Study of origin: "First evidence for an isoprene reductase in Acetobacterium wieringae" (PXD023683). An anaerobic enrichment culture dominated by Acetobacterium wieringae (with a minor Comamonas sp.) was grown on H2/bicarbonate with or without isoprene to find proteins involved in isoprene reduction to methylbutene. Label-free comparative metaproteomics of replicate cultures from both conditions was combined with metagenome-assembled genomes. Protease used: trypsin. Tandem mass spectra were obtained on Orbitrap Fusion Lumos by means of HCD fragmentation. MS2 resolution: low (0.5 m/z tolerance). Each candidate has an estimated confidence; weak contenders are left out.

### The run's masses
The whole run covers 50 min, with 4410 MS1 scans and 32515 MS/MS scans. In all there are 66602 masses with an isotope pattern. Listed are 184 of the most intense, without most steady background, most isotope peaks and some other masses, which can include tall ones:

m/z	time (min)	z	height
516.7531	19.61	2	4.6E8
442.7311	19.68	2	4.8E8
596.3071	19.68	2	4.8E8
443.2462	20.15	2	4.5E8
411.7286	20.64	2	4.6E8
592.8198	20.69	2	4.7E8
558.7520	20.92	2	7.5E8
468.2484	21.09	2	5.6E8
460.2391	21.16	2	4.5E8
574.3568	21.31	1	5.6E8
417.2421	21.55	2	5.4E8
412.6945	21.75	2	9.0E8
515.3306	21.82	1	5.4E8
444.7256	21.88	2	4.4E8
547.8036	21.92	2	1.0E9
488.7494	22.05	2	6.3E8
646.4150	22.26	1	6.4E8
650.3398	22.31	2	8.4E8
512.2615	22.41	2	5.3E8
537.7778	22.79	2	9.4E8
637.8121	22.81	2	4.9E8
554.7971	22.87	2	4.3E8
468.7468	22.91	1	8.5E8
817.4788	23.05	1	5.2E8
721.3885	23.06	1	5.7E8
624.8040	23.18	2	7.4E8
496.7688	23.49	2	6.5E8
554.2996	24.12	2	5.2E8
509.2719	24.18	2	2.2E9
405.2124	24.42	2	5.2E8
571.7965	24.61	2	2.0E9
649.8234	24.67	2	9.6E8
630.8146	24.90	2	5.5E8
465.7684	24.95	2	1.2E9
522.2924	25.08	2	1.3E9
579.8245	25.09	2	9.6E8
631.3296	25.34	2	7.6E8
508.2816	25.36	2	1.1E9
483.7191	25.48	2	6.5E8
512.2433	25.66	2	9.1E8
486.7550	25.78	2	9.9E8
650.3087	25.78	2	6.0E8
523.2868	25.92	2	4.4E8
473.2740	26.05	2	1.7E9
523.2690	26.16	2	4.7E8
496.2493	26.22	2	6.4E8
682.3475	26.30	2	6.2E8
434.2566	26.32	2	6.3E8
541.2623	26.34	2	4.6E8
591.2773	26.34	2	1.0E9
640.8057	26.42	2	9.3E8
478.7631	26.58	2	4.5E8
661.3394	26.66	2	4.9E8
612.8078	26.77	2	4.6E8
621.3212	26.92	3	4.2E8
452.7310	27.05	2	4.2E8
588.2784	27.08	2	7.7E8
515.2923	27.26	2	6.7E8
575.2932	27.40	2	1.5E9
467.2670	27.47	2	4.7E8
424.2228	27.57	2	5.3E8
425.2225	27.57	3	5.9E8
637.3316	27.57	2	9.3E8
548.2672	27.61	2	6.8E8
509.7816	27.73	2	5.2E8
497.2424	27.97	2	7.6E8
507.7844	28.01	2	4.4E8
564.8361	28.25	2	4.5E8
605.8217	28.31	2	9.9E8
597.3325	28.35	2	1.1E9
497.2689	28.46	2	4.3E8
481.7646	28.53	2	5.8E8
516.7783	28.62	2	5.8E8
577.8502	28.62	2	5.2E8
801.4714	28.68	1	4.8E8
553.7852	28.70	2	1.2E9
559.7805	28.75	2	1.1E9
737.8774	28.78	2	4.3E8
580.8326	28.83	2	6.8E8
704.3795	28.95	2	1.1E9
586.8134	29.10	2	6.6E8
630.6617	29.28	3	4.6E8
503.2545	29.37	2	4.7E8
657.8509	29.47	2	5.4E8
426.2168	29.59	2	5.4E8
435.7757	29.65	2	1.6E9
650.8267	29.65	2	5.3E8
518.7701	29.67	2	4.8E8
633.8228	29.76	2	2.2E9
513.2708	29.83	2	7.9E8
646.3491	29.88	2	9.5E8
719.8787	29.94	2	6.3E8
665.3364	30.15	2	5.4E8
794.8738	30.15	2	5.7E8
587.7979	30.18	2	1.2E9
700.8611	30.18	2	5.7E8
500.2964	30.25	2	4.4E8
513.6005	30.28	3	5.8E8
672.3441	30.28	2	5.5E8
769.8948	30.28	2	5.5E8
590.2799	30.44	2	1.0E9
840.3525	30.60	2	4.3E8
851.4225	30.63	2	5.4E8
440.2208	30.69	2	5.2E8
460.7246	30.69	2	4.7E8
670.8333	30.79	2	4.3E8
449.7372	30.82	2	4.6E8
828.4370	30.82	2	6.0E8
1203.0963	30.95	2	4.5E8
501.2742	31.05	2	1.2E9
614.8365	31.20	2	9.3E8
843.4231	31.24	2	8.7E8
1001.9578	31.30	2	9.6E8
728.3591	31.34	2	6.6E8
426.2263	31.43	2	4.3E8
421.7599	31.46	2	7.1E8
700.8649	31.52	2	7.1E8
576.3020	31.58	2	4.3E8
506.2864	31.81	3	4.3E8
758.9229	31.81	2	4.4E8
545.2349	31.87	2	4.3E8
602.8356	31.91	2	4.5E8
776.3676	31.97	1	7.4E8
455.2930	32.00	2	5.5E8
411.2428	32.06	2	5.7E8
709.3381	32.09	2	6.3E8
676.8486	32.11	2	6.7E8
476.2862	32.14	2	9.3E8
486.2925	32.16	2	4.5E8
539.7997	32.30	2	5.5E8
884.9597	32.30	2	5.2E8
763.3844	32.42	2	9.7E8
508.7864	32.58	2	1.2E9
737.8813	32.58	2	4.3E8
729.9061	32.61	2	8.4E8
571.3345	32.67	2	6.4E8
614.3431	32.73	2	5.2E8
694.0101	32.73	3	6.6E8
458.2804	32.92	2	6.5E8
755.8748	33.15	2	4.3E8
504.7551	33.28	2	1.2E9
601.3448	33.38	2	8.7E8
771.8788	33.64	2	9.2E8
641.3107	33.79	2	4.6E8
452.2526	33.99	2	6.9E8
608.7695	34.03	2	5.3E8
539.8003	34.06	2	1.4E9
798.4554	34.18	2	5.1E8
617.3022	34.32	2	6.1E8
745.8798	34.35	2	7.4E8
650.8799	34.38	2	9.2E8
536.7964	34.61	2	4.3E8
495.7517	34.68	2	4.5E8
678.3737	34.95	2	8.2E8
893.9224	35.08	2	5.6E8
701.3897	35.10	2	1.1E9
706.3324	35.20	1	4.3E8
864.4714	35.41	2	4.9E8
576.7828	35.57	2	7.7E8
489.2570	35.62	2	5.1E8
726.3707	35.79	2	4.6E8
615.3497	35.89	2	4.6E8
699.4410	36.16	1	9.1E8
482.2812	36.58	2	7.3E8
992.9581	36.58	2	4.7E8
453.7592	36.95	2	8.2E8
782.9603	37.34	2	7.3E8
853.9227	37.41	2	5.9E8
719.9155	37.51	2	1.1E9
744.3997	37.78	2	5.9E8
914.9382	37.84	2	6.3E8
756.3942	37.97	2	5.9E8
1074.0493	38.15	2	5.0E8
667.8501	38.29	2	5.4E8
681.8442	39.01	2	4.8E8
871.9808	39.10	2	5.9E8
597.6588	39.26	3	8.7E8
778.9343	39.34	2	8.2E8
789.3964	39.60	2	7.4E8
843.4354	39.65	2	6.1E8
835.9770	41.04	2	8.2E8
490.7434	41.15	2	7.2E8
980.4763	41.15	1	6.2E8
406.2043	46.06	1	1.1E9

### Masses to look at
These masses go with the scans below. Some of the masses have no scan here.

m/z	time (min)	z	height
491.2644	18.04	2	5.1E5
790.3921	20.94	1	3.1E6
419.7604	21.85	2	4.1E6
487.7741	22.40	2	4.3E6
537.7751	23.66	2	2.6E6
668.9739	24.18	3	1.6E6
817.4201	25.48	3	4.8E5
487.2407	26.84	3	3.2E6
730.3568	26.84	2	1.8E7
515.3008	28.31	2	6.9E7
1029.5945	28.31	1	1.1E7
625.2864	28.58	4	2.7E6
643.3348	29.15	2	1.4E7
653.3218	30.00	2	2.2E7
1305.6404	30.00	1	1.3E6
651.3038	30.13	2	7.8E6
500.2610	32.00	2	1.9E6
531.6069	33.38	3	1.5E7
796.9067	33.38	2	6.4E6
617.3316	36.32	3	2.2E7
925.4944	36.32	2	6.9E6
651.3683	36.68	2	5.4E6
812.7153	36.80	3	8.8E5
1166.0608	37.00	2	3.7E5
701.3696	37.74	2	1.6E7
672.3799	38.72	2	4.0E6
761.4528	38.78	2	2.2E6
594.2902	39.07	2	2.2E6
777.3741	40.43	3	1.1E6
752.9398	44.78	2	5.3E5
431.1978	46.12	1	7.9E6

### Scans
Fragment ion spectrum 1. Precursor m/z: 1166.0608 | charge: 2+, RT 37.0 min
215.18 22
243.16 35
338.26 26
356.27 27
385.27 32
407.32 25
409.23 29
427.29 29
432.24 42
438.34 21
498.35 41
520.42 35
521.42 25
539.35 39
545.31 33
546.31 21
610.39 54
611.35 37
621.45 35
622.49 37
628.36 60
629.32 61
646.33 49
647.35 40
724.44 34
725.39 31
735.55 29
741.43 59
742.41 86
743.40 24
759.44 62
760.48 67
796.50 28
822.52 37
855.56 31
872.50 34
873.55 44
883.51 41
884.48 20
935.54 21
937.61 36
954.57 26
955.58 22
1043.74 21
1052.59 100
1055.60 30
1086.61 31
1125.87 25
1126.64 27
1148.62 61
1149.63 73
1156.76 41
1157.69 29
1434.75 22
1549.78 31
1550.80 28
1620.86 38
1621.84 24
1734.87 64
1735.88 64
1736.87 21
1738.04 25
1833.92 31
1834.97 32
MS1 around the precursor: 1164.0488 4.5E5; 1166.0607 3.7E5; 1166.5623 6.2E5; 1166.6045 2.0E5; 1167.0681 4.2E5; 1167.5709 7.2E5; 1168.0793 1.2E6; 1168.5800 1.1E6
Sequence: ELLAAVNADDYTTASWATYQK, probability 99%
Fragment ions:
- 438.34: y3
- 539.35: y4
- 610.39: y5
- 796.50: y6
- 883.51: y7
- 954.57: y8
- 1055.60: y9
- 1156.76: y10
- 1434.75: y12
- 1549.78: y13
- 1620.86: y14
- 1734.87: y15
- 1833.92: y16
- 243.16: b2
- 356.27: b3
- 427.29: b4
- 498.35: b5
- 338.26: b3-H2O
- 409.23: b4-H2O
- 215.18: a2
- 884.48: y7+i
- 1157.69: y10+i
- 1550.80: y13+i
- 1621.84: y14+i
- 1735.88: y15+i
- 1834.97: y16+i

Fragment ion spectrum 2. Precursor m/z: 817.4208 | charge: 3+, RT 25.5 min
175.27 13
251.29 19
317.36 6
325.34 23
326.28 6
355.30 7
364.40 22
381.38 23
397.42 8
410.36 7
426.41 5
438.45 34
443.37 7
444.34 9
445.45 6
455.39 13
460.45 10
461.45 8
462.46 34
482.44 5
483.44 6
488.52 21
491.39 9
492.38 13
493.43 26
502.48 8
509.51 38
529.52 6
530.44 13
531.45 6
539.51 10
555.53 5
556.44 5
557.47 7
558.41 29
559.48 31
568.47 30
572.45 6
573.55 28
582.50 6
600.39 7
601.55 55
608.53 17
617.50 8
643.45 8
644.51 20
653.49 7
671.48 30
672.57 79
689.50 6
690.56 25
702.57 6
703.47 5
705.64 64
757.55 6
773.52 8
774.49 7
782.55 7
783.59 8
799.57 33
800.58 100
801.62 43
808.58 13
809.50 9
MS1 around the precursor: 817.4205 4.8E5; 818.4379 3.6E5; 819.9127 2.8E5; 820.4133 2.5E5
Sequence: no reliable match

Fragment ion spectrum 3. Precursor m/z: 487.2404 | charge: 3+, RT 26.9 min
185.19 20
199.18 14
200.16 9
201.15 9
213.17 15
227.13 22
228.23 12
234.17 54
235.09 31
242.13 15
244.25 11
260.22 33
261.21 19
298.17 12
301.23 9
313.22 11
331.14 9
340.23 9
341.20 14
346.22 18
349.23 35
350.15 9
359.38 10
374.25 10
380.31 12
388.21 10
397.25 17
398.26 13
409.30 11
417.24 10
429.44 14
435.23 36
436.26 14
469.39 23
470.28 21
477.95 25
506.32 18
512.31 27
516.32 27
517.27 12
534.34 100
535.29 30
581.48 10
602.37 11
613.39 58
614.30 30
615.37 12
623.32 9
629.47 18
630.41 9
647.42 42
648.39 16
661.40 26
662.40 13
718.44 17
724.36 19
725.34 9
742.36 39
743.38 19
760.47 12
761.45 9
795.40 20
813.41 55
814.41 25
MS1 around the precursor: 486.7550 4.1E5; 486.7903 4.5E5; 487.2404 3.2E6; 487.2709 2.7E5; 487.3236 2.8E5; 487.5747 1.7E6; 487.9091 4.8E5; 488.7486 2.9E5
Sequence: HPEAVIAETYDSK, probability 99%
Fragment ions:
- 234.17: y2
- 349.23: y3
- 512.31: y4
- 742.36: y6
- 813.41: y7
- 435.23: b4
- 534.34: b5
- 647.42: b6
- 718.44: b7
- 346.22: b3-H2O
- 417.24: b4-H2O
- 516.32: b5-H2O
- 506.32: a5
- 613.39: y5 or y11(2+)
- 350.15: y3+i
- 436.26: b4+i
- 517.27: b5-H2O+i
- 535.29: b5+i
- 648.39: b6+i
- 743.38: y6+i
- 814.41: y7+i

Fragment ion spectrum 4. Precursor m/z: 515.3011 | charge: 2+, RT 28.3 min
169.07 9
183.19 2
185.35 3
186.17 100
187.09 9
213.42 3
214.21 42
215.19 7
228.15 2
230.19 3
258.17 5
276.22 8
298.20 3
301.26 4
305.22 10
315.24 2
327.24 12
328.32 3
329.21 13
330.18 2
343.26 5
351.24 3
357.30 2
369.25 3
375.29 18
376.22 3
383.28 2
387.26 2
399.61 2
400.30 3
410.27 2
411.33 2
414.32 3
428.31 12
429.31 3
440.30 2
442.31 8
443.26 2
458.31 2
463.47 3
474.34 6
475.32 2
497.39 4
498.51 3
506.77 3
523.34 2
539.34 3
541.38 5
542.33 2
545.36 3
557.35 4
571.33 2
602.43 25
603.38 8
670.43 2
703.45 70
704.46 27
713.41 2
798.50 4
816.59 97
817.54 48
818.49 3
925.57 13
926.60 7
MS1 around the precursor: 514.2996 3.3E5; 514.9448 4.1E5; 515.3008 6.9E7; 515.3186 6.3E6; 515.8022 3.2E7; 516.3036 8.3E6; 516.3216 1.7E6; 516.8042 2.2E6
Sequence: NVITGAVVEK, probability 99%
Fragment ions:
- 276.22: y2
- 375.29: y3
- 474.34: y4
- 545.36: y5
- 602.43: y6
- 703.45: y7
- 816.59: y8
- 458.31: y9(2+)
- 214.21: b2
- 327.24: b3
- 428.31: b4
- 258.17: y2-H2O
- 798.50: y8-H2O
- 410.27: b4-H2O
- 539.34: b6-NH3
- 186.17: a2
- 400.30: a4
- 376.22: y3+i
- 429.31: b4+i
- 475.32: y4+i
- 603.38: y6+i
- 704.46: y7+i
- 817.54: y8+i

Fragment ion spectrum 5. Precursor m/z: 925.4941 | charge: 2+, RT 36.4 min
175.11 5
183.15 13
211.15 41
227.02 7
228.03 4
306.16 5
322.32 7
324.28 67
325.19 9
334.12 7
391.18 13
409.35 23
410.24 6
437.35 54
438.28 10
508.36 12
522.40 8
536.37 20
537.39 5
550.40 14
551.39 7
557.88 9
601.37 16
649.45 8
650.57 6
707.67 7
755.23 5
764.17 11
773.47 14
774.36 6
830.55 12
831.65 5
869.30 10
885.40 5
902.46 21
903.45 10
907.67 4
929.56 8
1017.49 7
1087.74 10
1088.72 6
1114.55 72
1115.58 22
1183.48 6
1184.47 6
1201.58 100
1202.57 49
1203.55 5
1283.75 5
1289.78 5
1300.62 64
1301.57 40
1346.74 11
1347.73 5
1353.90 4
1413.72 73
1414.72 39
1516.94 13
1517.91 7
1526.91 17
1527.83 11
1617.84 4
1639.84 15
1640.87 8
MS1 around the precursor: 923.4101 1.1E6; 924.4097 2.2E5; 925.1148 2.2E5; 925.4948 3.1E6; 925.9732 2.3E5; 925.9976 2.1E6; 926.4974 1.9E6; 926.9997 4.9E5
Sequence: IPLILVSPDEHQGEFR, probability 99%
Fragment ions:
- 175.11: y1
- 322.32: y2
- 508.36: y4
- 773.47: y6
- 902.46: y7
- 1017.49: y8
- 1114.55: y9
- 557.88: y9(2+)
- 1201.58: y10
- 601.37: y10(2+)
- 1300.62: y11
- 1413.72: y12
- 707.67: y12(2+)
- 1526.91: y13
- 764.17: y13(2+)
- 1639.84: y14
- 869.30: y15(2+)
- 211.15: b2
- 324.28: b3
- 437.35: b4
- 550.40: b5
- 649.45: b6
- 885.40: y7-NH3
- 1183.48: y10-H2O
- 1184.47: y10-NH3
- 1283.75: y11-NH3
- 306.16: b3-H2O
- 183.15: a2
- 409.35: a4
- 522.40: a5
- 438.28: b4+i
- 551.39: b5+i
- 774.36: y6+i
- 903.45: y7+i
- 1115.58: y9+i
- 1202.57: y10+i
- 1301.57: y11+i
- 1414.72: y12+i
- 1527.83: y13+i
- 1640.87: y14+i

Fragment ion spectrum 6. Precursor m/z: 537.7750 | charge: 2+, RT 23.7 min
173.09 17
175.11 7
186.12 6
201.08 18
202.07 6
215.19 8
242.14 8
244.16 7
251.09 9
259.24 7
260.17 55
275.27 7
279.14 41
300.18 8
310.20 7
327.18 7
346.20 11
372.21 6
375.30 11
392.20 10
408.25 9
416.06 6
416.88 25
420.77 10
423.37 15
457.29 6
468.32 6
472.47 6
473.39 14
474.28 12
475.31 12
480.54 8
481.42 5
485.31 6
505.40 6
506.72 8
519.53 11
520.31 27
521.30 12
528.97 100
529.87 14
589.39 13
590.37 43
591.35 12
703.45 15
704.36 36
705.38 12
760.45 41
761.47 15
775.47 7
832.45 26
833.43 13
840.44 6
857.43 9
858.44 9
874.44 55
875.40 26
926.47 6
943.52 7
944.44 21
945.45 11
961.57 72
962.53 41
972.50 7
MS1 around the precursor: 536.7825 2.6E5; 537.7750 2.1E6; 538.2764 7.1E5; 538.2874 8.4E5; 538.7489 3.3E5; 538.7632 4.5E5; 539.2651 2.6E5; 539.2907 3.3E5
Sequence: ISNGIDEAGAK, probability 99%
Fragment ions:
- 275.27: y3
- 346.20: y4
- 475.31: y5
- 590.37: y6
- 703.45: y7
- 760.45: y8
- 874.44: y9
- 961.57: y10
- 201.08: b2
- 372.21: b4
- 485.31: b5
- 857.43: b9
- 943.52: y10-H2O
- 468.32: b5-NH3
- 840.44: b9-NH3
- 173.09: a2
- 528.97: p-H2O(2+)
- 591.35: y6+i
- 761.47: y8+i
- 875.40: y9+i
- 962.53: y10+i

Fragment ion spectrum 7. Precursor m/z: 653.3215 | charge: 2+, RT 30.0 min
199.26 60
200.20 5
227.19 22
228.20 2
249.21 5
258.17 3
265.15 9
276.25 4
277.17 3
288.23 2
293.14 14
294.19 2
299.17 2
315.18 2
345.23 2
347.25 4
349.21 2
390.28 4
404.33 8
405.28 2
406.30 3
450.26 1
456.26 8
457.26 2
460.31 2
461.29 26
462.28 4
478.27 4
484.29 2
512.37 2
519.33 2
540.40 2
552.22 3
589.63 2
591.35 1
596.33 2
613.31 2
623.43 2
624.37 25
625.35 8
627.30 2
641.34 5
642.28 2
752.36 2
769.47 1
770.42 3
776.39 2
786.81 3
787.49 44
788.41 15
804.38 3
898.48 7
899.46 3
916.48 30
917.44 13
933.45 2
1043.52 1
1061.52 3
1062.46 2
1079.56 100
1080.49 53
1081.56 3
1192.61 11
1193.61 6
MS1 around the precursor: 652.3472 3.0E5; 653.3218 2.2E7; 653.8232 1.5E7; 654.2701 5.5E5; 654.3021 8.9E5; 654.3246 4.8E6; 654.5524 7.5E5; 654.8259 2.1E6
Sequence: IIYEYYGGAEK, probability 99%
Fragment ions:
- 276.25: y2
- 347.25: y3
- 404.33: y4
- 461.29: y5
- 624.37: y6
- 787.49: y7
- 916.48: y8
- 1079.56: y9
- 1192.61: y10
- 227.19: b2
- 390.28: b3
- 519.33: b4
- 258.17: y2-H2O
- 770.42: y7-NH3
- 898.48: y8-H2O
- 1061.52: y9-H2O
- 199.26: a2
- 405.28: y4+i
- 462.28: y5+i
- 625.35: y6+i
- 788.41: y7+i
- 917.44: y8+i
- 1080.49: y9+i
- 1193.61: y10+i

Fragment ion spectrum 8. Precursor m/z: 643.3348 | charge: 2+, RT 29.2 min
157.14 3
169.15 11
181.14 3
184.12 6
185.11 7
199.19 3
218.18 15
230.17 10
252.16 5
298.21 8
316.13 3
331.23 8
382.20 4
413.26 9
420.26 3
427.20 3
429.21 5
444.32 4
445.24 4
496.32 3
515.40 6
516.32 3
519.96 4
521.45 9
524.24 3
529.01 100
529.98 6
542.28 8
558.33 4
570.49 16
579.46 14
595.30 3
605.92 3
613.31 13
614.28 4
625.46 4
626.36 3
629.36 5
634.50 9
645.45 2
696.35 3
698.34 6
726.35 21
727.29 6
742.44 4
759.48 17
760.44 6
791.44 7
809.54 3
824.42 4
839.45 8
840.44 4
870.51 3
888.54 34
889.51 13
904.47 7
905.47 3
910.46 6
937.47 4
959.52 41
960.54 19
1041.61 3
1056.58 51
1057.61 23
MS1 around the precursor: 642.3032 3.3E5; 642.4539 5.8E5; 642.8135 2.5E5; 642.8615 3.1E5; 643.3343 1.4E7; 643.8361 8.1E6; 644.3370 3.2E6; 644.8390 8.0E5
Sequence: GATPAEDEALIAK, probability 99%
Fragment ions:
- 218.18: y2
- 331.23: y3
- 444.32: y4
- 515.40: y5
- 759.48: y7
- 888.54: y8
- 959.52: y9
- 1056.58: y10
- 529.01: y10(2+)
- 579.46: y11(2+)
- 230.17: b3
- 742.44: y7-NH3
- 870.51: y8-H2O
- 570.49: y11-H2O(2+)
- 824.42: b9-H2O
- 937.47: b10-H2O
- 634.50: p-H2O(2+)
- 760.44: y7+i
- 889.51: y8+i
- 960.54: y9+i
- 1057.61: y10+i

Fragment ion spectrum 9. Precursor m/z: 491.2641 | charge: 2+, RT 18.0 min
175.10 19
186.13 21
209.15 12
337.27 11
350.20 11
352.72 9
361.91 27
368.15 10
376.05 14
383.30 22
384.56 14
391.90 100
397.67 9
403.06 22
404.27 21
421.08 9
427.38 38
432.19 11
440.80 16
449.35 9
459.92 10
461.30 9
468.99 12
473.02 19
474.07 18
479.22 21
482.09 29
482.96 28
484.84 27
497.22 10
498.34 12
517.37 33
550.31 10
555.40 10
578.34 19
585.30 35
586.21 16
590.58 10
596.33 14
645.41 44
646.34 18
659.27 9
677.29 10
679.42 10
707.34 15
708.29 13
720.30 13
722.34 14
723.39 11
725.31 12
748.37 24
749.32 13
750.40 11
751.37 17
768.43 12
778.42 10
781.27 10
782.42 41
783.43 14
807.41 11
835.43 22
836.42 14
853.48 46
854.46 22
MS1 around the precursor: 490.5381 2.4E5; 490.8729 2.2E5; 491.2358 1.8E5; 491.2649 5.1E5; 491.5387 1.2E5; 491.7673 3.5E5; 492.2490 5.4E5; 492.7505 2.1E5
Sequence: KAHQLNDR, probability 90%
Fragment ions:
- 175.10: y1
- 404.27: y3
- 517.37: y4
- 645.41: y5
- 782.42: y6
- 391.90: y6(2+)
- 853.48: y7
- 427.38: y7(2+)
- 337.27: b3
- 578.34: b5
- 807.41: b7
- 835.43: y7-H2O
- 646.34: y5+i
- 783.43: y6+i
- 854.46: y7+i

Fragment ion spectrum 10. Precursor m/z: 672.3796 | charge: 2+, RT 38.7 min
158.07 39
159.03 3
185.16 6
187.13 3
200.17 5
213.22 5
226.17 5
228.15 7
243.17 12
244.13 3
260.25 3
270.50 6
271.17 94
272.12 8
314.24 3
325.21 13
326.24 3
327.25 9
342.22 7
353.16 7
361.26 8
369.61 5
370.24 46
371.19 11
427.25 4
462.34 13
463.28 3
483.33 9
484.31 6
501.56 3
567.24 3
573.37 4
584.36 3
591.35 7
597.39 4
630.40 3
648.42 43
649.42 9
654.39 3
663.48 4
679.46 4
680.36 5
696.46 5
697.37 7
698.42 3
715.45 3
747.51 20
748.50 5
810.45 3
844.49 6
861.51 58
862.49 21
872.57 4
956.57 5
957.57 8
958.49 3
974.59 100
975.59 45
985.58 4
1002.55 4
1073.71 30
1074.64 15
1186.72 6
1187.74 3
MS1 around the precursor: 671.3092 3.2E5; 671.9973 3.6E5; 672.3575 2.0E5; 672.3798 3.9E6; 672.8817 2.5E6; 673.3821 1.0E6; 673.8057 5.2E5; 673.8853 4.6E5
Sequence: [Carbamyl]-NLVLNVGETTIK, probability 90%
Fragment ions:
- 260.25: y2
- 361.26: y3
- 462.34: y4
- 591.35: y5
- 648.42: y6
- 747.51: y7
- 861.51: y8
- 974.59: y9
- 1073.71: y10
- 1186.72: y11
- 158.07: b1
- 271.17: b2
- 370.24: b3
- 483.33: b4
- 597.39: b5
- 696.46: b6
- 573.37: y5-H2O
- 630.40: y6-H2O
- 844.49: y8-NH3
- 956.57: y9-H2O
- 957.57: y9-NH3
- 353.16: b3-NH3
- 679.46: b6-NH3
- 342.22: a3
- 243.17: a2 or y2-NH3
- 663.48: p-H2O(2+)
- 371.19: b3+i
- 463.28: y4+i
- 649.42: y6+i
- 748.50: y7+i
- 862.49: y8+i
- 958.49: y9-NH3+i
- 975.59: y9+i
- 1074.64: y10+i
- 1187.74: y11+i

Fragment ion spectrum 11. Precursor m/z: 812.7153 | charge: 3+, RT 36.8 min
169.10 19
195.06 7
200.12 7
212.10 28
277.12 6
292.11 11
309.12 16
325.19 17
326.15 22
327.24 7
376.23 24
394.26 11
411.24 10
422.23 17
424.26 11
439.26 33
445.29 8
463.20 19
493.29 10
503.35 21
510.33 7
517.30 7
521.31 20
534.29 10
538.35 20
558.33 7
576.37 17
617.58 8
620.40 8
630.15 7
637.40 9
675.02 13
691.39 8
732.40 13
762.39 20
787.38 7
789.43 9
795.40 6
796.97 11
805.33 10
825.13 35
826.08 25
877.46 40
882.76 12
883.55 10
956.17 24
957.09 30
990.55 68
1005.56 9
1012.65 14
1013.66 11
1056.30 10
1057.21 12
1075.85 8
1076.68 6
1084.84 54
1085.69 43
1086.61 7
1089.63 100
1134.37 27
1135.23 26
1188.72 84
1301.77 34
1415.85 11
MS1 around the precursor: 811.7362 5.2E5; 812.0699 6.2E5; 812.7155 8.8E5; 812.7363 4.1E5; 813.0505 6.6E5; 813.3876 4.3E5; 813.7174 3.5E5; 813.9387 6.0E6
Sequence: APVGSIFDGEN[Deamidated]DLDAFEEPTRR, probability 95%
Fragment ions:
- 1005.56: y8
- 503.35: y8(2+)
- 617.58: y10(2+)
- 675.02: y11(2+)
- 732.40: y12(2+)
- 796.97: y13(2+)
- 882.76: y15(2+)
- 1056.30: y18(2+)
- 1084.84: y19(2+)
- 1134.37: y20(2+)
- 789.43: y21(3+)
- 169.10: b2
- 325.19: b4
- 825.13: y14(2+) or b16(2+)

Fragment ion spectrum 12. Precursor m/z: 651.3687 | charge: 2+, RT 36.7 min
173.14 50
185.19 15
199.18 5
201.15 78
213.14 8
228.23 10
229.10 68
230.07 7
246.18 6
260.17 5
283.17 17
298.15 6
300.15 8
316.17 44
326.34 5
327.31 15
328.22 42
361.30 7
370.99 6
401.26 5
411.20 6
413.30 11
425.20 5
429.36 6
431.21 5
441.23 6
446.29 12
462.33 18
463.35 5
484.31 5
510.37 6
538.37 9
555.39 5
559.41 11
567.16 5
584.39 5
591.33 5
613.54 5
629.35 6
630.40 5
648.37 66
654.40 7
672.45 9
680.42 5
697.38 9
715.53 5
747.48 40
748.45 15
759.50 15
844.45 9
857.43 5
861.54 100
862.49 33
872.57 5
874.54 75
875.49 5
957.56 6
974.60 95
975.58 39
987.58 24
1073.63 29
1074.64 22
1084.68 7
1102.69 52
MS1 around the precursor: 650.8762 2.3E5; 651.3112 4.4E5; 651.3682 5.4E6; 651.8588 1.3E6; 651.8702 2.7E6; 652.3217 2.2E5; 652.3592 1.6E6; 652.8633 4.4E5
Relative to scan 10, the neutral mass is about 42.02 Da lighter. Shared peaks include scan 10's y3, y4, y5, y6, y7, y8, y9 and y10. Moved by the same mass: scan 10's b2 to 229.10, b3 to 328.22, b4 to 441.23, b5 to 555.39, b6 to 654.40.
Sequence: N[Deamidated]LVLNVGETTIK, probability 98%
Fragment ions:
- 260.17: y2
- 361.30: y3
- 462.33: y4
- 591.33: y5
- 648.37: y6
- 747.48: y7
- 861.54: y8
- 974.60: y9
- 1073.63: y10
- 229.10: b2
- 328.22: b3
- 441.23: b4
- 555.39: b5
- 654.40: b6
- 844.45: y8-NH3
- 957.56: y9-NH3
- 538.37: b5-NH3
- 201.15: a2
- 300.15: a3
- 413.30: a4
- 463.35: y4+i
- 748.45: y7+i
- 862.49: y8+i
- 975.58: y9+i
- 1074.64: y10+i

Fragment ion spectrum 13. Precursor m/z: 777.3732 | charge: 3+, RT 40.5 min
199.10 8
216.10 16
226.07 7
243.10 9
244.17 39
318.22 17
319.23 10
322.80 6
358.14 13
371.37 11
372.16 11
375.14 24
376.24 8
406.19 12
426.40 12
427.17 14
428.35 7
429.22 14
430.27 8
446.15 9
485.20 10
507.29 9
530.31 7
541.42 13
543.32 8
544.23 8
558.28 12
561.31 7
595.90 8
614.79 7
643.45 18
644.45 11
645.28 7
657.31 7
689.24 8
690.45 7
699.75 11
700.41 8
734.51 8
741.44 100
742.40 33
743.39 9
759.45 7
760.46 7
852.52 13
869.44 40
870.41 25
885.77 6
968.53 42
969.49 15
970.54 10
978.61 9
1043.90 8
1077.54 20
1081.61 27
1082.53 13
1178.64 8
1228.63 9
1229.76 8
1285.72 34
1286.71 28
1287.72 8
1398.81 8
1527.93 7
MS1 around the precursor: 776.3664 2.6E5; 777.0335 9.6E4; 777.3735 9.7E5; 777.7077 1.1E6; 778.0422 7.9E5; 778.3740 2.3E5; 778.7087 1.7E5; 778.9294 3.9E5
Sequence: NEMADLEELGFLVQPHTSSGR, probability 99%
Fragment ions:
- 319.23: y3
- 406.19: y4
- 507.29: y5
- 322.80: y6(2+)
- 741.44: y7
- 371.37: y7(2+)
- 869.44: y8
- 968.53: y9
- 1081.61: y10
- 541.42: y10(2+)
- 1228.63: y11
- 614.79: y11(2+)
- 1285.72: y12
- 643.45: y12(2+)
- 1398.81: y13
- 699.75: y13(2+)
- 1527.93: y14
- 885.77: y16(2+)
- 978.61: y18(2+)
- 1043.90: y19(2+)
- 244.17: b2
- 375.14: b3
- 446.15: b4
- 561.31: b5
- 852.52: y8-NH3
- 226.07: b2-H2O
- 358.14: b3-NH3
- 657.31: b6-NH3
- 216.10: a2
- 429.22: b4-NH3 or y12(3+)
- 376.24: b3+i
- 742.40: y7+i
- 870.41: y8+i
- 969.49: y9+i
- 1082.53: y10+i
- 1229.76: y11+i
- 1286.71: y12+i

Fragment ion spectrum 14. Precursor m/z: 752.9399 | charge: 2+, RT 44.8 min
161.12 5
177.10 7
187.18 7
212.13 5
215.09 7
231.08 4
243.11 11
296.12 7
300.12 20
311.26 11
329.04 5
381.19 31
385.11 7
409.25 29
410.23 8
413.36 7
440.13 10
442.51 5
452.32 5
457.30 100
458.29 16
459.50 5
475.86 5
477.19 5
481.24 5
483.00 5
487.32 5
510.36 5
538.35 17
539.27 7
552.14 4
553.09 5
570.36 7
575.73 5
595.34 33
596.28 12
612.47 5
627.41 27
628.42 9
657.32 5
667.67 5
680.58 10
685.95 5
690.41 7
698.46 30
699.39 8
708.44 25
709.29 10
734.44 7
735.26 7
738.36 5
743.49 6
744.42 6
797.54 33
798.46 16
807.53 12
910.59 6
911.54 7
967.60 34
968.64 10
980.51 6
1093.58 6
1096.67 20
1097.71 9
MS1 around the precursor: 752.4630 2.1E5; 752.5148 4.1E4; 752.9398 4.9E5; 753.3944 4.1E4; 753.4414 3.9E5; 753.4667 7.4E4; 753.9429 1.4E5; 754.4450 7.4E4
Sequence: [Gln->pyro-Glu]-QAIIEGIVAGIPNVK, probability 99%
Fragment ions:
- 457.30: y4
- 570.36: y5
- 627.41: y6
- 698.46: y7
- 797.54: y8
- 910.59: y9
- 967.60: y10
- 1096.67: y11
- 296.12: b3
- 409.25: b4
- 538.35: b5
- 595.34: b6
- 708.44: b7
- 807.53: b8
- 690.41: b7-H2O
- 381.19: a4
- 510.36: a5
- 410.23: b4+i
- 458.29: y4+i
- 539.27: b5+i
- 596.28: b6+i
- 628.42: y6+i
- 699.39: y7+i
- 709.29: b7+i
- 798.46: y8+i
- 968.64: y10+i
- 1097.71: y11+i

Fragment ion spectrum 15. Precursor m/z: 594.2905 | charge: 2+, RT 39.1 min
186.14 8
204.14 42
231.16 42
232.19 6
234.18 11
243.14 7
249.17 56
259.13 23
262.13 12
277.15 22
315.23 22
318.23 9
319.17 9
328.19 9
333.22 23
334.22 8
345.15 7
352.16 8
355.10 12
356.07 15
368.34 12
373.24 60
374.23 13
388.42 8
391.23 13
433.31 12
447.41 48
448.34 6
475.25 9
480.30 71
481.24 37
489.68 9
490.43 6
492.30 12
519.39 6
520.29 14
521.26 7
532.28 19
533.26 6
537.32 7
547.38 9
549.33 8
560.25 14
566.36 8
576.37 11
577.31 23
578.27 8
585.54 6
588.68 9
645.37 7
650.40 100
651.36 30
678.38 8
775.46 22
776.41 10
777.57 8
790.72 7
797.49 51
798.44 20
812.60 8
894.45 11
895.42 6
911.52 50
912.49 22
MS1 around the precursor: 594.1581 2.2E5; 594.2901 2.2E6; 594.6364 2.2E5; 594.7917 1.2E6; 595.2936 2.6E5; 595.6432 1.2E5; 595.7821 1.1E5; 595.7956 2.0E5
Sequence: EFNFGIFEGK, probability 95%
Fragment ions:
- 204.14: y2
- 333.22: y3
- 480.30: y4
- 650.40: y6
- 797.49: y7
- 911.52: y8
- 277.15: b2
- 391.23: b3
- 186.14: y2-H2O
- 315.23: y3-H2O
- 576.37: y5-NH3
- 894.45: y8-NH3
- 259.13: b2-H2O
- 373.24: b3-H2O
- 520.29: b4-H2O
- 577.31: b5-H2O
- 249.17: a2
- 585.54: p-H2O(2+)
- 651.36: y6+i
- 798.44: y7+i
- 895.42: y8-NH3+i
- 912.49: y8+i

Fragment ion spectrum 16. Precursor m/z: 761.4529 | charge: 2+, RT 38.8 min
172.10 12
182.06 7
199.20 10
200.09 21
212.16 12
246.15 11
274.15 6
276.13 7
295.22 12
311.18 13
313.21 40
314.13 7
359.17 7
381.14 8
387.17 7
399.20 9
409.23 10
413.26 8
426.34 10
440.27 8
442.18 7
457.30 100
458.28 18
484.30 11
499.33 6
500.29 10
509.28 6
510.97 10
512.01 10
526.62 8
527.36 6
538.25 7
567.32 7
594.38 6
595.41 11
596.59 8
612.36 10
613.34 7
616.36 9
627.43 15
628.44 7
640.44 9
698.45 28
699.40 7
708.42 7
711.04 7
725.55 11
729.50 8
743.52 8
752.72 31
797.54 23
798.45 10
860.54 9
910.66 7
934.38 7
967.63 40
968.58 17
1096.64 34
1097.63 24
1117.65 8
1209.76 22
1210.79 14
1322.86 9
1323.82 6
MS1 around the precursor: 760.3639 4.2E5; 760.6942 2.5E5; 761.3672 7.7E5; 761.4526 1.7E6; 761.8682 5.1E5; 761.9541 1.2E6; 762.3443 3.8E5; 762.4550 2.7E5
Compared with scan 14, the neutral mass is about 17.03 Da heavier. The peaks in common include that scan's y4, y6, y7, y8, y9, y10 and y11. Shifted by that mass: scan 14's b3 to 313.21, b4 to 426.34, b6 to 612.36, b7 to 725.55.
Sequence: QAIIEGIVAGIPNVK, probability 99%
Fragment ions:
- 246.15: y2
- 457.30: y4
- 627.43: y6
- 698.45: y7
- 797.54: y8
- 399.20: y8(2+)
- 910.66: y9
- 967.63: y10
- 484.30: y10(2+)
- 1096.64: y11
- 1209.76: y12
- 1322.86: y13
- 200.09: b2
- 313.21: b3
- 426.34: b4
- 612.36: b6
- 725.55: b7
- 440.27: y4-NH3
- 182.06: b2-H2O
- 295.22: b3-H2O
- 409.23: b4-NH3
- 538.25: b5-NH3
- 594.38: b6-H2O
- 595.41: b6-NH3
- 708.42: b7-NH3
- 172.10: a2
- 527.36: a5
- 752.72: p-H2O(2+)
- 458.28: y4+i
- 628.44: y6+i
- 699.40: y7+i
- 798.45: y8+i
- 968.58: y10+i
- 1097.63: y11+i
- 1210.79: y12+i
- 1323.82: y13+i

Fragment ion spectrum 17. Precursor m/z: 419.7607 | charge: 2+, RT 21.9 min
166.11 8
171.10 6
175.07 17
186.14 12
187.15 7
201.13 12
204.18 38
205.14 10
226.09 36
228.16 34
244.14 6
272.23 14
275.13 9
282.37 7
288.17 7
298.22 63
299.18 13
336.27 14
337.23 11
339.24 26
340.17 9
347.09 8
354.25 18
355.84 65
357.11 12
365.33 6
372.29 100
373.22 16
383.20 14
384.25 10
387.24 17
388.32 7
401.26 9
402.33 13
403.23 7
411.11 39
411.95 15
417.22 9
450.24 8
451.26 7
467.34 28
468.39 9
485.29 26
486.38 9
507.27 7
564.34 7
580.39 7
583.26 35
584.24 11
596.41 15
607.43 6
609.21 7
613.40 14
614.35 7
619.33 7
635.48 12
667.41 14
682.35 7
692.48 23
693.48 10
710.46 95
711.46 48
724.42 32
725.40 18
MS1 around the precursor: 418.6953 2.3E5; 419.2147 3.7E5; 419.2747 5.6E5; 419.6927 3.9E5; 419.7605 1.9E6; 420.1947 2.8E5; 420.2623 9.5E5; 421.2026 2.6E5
Sequence: KPQIPAGK, probability 99%
Fragment ions:
- 204.18: y2
- 275.13: y3
- 372.29: y4
- 485.29: y5
- 613.40: y6
- 710.46: y7
- 355.84: y7(2+)
- 226.09: b2
- 354.25: b3
- 467.34: b4
- 564.34: b5
- 635.48: b6
- 692.48: b7
- 186.14: y2-H2O
- 596.41: y6-NH3
- 336.27: b3-H2O
- 450.24: b4-NH3
- 607.43: a6
- 411.11: p-H2O(2+)
- 373.22: y4+i
- 468.39: b4+i
- 486.38: y5+i
- 614.35: y6+i
- 693.48: b7+i
- 711.46: y7+i

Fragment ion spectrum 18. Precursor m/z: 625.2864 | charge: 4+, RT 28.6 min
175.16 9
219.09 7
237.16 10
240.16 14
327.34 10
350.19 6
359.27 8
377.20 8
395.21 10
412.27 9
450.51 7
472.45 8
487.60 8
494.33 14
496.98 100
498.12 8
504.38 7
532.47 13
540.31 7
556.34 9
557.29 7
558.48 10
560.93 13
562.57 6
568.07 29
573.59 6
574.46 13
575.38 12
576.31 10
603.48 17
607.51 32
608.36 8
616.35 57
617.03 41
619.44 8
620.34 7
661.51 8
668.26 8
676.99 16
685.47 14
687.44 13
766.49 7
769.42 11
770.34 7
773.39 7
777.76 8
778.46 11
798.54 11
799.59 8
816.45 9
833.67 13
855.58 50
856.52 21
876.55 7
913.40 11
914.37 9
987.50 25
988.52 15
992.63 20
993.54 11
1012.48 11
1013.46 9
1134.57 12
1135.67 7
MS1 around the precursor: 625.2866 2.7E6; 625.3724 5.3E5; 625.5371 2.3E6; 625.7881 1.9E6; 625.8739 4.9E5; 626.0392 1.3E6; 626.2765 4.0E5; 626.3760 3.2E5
Sequence: SNDKEIEQSDFAFSMNNEHKK, probability 99%
Fragment ions:
- 412.27: y3
- 769.42: y6
- 987.50: y8
- 494.33: y8(2+)
- 1134.57: y9
- 568.07: y9(2+)
- 603.48: y10(2+)
- 676.99: y11(2+)
- 777.76: y13(2+)
- 685.47: y17(3+)
- 766.49: y19(3+)
- 687.44: b6
- 816.45: b7
- 913.40: b16-H2O(2+)
- 770.34: y6+i
- 988.52: y8+i
- 1135.67: y9+i

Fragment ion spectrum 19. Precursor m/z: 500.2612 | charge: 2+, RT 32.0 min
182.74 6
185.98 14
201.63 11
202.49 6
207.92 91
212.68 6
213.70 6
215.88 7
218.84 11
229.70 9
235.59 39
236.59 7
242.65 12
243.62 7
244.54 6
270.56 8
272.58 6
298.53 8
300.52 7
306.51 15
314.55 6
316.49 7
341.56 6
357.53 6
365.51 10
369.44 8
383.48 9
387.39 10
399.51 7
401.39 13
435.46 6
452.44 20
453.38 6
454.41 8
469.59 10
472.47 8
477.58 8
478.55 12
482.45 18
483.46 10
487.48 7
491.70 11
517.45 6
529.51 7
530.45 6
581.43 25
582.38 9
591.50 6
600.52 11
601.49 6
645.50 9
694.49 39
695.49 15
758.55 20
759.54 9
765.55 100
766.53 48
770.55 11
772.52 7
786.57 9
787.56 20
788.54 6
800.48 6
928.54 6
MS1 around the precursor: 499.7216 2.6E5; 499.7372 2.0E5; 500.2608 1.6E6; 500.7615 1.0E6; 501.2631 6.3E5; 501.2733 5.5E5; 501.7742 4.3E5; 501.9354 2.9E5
Sequence: AYALESFAK, probability 99%
Fragment ions:
- 365.51: y3
- 452.44: y4
- 581.43: y5
- 694.49: y6
- 765.55: y7
- 383.48: y7(2+)
- 928.54: y8
- 235.59: b2
- 306.51: b3
- 435.46: y4-NH3
- 401.39: b4-H2O
- 491.70: p-H2O(2+)
- 453.38: y4+i
- 582.38: y5+i
- 695.49: y6+i
- 766.53: y7+i

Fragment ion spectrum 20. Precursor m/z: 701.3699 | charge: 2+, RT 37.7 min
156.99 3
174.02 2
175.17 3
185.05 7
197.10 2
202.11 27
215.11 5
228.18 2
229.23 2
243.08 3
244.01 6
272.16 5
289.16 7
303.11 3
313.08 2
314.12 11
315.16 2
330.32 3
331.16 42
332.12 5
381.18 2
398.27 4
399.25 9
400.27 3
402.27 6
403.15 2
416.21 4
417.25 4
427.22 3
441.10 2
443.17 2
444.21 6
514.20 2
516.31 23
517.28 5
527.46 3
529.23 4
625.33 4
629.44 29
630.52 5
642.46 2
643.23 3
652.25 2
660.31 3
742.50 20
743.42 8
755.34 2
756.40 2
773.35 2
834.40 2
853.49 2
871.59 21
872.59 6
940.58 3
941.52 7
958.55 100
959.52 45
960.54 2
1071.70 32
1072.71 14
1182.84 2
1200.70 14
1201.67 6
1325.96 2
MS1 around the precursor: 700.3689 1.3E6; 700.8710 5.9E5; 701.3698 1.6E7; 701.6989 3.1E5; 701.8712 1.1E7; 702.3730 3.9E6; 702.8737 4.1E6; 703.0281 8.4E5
Sequence: SNEISELLNINR, probability 99%
Fragment ions:
- 175.17: y1
- 289.16: y2
- 402.27: y3
- 516.31: y4
- 629.44: y5
- 742.50: y6
- 871.59: y7
- 958.55: y8
- 1071.70: y9
- 1200.70: y10
- 202.11: b2
- 331.16: b3
- 444.21: b4
- 660.31: b6
- 773.35: b7
- 272.16: y2-NH3
- 853.49: y7-H2O
- 940.58: y8-H2O
- 941.52: y8-NH3
- 185.05: b2-NH3
- 313.08: b3-H2O
- 314.12: b3-NH3
- 427.22: b4-NH3
- 514.20: b5-NH3
- 643.23: b6-NH3
- 755.34: b7-H2O
- 174.02: a2
- 303.11: a3
- 416.21: a4
- 517.28: y4+i
- 630.52: y5+i
- 743.42: y6+i
- 872.59: y7+i
- 959.52: y8+i
- 1072.71: y9+i
- 1201.67: y10+i

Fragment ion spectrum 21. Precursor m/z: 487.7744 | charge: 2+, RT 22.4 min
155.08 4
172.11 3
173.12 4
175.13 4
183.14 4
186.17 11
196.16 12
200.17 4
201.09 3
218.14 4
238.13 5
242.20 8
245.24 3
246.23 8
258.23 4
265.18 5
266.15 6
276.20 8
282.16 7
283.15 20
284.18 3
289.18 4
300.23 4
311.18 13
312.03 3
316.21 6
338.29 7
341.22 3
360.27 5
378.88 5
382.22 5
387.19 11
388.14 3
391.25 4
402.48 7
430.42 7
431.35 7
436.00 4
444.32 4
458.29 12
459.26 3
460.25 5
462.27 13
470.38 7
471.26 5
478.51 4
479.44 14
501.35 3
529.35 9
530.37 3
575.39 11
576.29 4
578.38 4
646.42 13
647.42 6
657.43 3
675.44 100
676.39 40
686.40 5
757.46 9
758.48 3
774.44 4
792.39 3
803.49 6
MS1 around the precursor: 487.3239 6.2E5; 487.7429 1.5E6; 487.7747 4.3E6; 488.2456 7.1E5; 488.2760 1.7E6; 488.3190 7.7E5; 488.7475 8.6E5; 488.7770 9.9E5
Sequence: NGKPFAAAAK, probability 99%
Fragment ions:
- 218.14: y2
- 289.18: y3
- 360.27: y4
- 431.35: y5
- 578.38: y6
- 675.44: y7
- 803.49: y8
- 172.11: b2
- 300.23: b3
- 686.40: b7
- 757.46: b8
- 200.17: y2-H2O
- 155.08: b2-NH3
- 282.16: b3-H2O
- 283.15: b3-NH3
- 676.39: y7+i
- 758.48: b8+i

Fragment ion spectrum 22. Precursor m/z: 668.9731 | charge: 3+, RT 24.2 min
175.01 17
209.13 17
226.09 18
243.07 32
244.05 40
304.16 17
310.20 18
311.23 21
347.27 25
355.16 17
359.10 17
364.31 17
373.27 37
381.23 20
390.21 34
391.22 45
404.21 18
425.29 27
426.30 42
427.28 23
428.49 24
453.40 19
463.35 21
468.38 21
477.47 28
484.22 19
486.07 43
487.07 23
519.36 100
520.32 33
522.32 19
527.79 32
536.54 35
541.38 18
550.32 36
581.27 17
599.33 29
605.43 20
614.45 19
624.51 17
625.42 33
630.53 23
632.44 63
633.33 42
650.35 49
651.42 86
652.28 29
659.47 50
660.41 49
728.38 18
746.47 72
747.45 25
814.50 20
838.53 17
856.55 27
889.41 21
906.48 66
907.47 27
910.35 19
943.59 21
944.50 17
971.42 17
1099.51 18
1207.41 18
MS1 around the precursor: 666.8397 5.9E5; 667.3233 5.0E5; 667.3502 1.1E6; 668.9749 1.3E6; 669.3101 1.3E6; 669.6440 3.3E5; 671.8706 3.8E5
Sequence: FKAHDEQNEC[Carbamidomethyl]NIGDTVK, probability 99%
Fragment ions:
- 519.36: y5
- 632.44: y6
- 746.47: y7
- 906.48: y8
- 484.22: b4
- 599.33: b5
- 728.38: b6
- 486.07: b8(2+)
- 1099.51: b9
- 550.32: b9(2+)
- 838.53: b7-H2O
- 541.38: b9-H2O(2+)
- 347.27: y3 or b3
- 630.53: b10(2+) or y11-H2O(2+)
- 856.55: b7 or y15-H2O(2+)
- 520.32: y5+i
- 747.45: y7+i
- 907.47: y8+i

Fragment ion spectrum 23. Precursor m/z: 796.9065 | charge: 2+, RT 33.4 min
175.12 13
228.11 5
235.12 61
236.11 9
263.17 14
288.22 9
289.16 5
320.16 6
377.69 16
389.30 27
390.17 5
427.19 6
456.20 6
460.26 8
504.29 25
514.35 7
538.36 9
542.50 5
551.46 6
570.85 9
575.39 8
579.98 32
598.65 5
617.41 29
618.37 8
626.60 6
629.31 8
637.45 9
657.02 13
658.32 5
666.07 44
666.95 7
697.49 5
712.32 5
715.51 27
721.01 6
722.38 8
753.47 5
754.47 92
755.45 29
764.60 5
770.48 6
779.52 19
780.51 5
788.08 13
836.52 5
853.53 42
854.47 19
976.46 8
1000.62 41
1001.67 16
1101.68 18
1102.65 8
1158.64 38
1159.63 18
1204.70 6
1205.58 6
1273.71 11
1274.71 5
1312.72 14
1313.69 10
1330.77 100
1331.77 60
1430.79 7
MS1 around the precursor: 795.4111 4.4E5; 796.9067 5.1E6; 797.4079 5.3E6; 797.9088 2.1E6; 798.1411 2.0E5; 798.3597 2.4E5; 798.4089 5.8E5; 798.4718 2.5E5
Sequence: YVGDGTFVHIDTIR, probability 99%
Fragment ions:
- 175.12: y1
- 288.22: y2
- 389.30: y3
- 504.29: y4
- 617.41: y5
- 754.47: y6
- 853.53: y7
- 1000.62: y8
- 1101.68: y9
- 551.46: y9(2+)
- 1158.64: y10
- 579.98: y10(2+)
- 1273.71: y11
- 637.45: y11(2+)
- 1330.77: y12
- 666.07: y12(2+)
- 715.51: y13(2+)
- 263.17: b2
- 320.16: b3
- 976.46: b9
- 1204.70: b11
- 836.52: y7-NH3
- 542.50: y9-H2O(2+)
- 570.85: y10-H2O(2+)
- 1312.72: y12-H2O
- 657.02: y12-H2O(2+)
- 575.39: b6-H2O
- 722.38: b7-H2O
- 235.12: a2
- 712.32: a7
- 788.08: p-H2O(2+)
- 390.17: y3+i
- 618.37: y5+i
- 755.45: y6+i
- 854.47: y7+i
- 1001.67: y8+i
- 1102.65: y9+i
- 1159.63: y10+i
- 1205.58: b11+i
- 1274.71: y11+i
- 1331.77: y12+i

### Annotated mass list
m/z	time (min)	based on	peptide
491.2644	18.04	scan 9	KAHQLNDR
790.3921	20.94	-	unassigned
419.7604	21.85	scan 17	KPQIPAGK
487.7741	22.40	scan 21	NGKPFAAAAK
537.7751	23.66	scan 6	ISNGIDEAGAK
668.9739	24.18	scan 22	FKAHDEQNEC[Carbamidomethyl]NIGDTVK
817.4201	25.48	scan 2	unassigned
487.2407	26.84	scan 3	HPEAVIAETYDSK
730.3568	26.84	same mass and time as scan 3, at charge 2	HPEAVIAETYDSK
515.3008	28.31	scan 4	NVITGAVVEK
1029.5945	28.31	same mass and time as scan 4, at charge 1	NVITGAVVEK
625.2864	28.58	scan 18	SNDKEIEQSDFAFSMNNEHKK
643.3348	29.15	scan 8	GATPAEDEALIAK
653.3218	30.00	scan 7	IIYEYYGGAEK
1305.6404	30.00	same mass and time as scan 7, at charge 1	IIYEYYGGAEK
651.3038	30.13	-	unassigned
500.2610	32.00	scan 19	AYALESFAK
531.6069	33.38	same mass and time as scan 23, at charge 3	YVGDGTFVHIDTIR
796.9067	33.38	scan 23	YVGDGTFVHIDTIR
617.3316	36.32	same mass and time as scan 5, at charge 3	IPLILVSPDEHQGEFR
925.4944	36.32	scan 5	IPLILVSPDEHQGEFR
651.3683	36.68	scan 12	N[Deamidated]LVLNVGETTIK
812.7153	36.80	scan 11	APVGSIFDGEN[Deamidated]DLDAFEEPTRR
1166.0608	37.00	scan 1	ELLAAVNADDYTTASWATYQK
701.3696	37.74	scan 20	SNEISELLNINR
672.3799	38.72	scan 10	[Carbamyl]-NLVLNVGETTIK
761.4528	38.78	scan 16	QAIIEGIVAGIPNVK
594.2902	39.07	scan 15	EFNFGIFEGK
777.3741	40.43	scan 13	NEMADLEELGFLVQPHTSSGR
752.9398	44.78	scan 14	[Gln->pyro-Glu]-QAIIEGIVAGIPNVK
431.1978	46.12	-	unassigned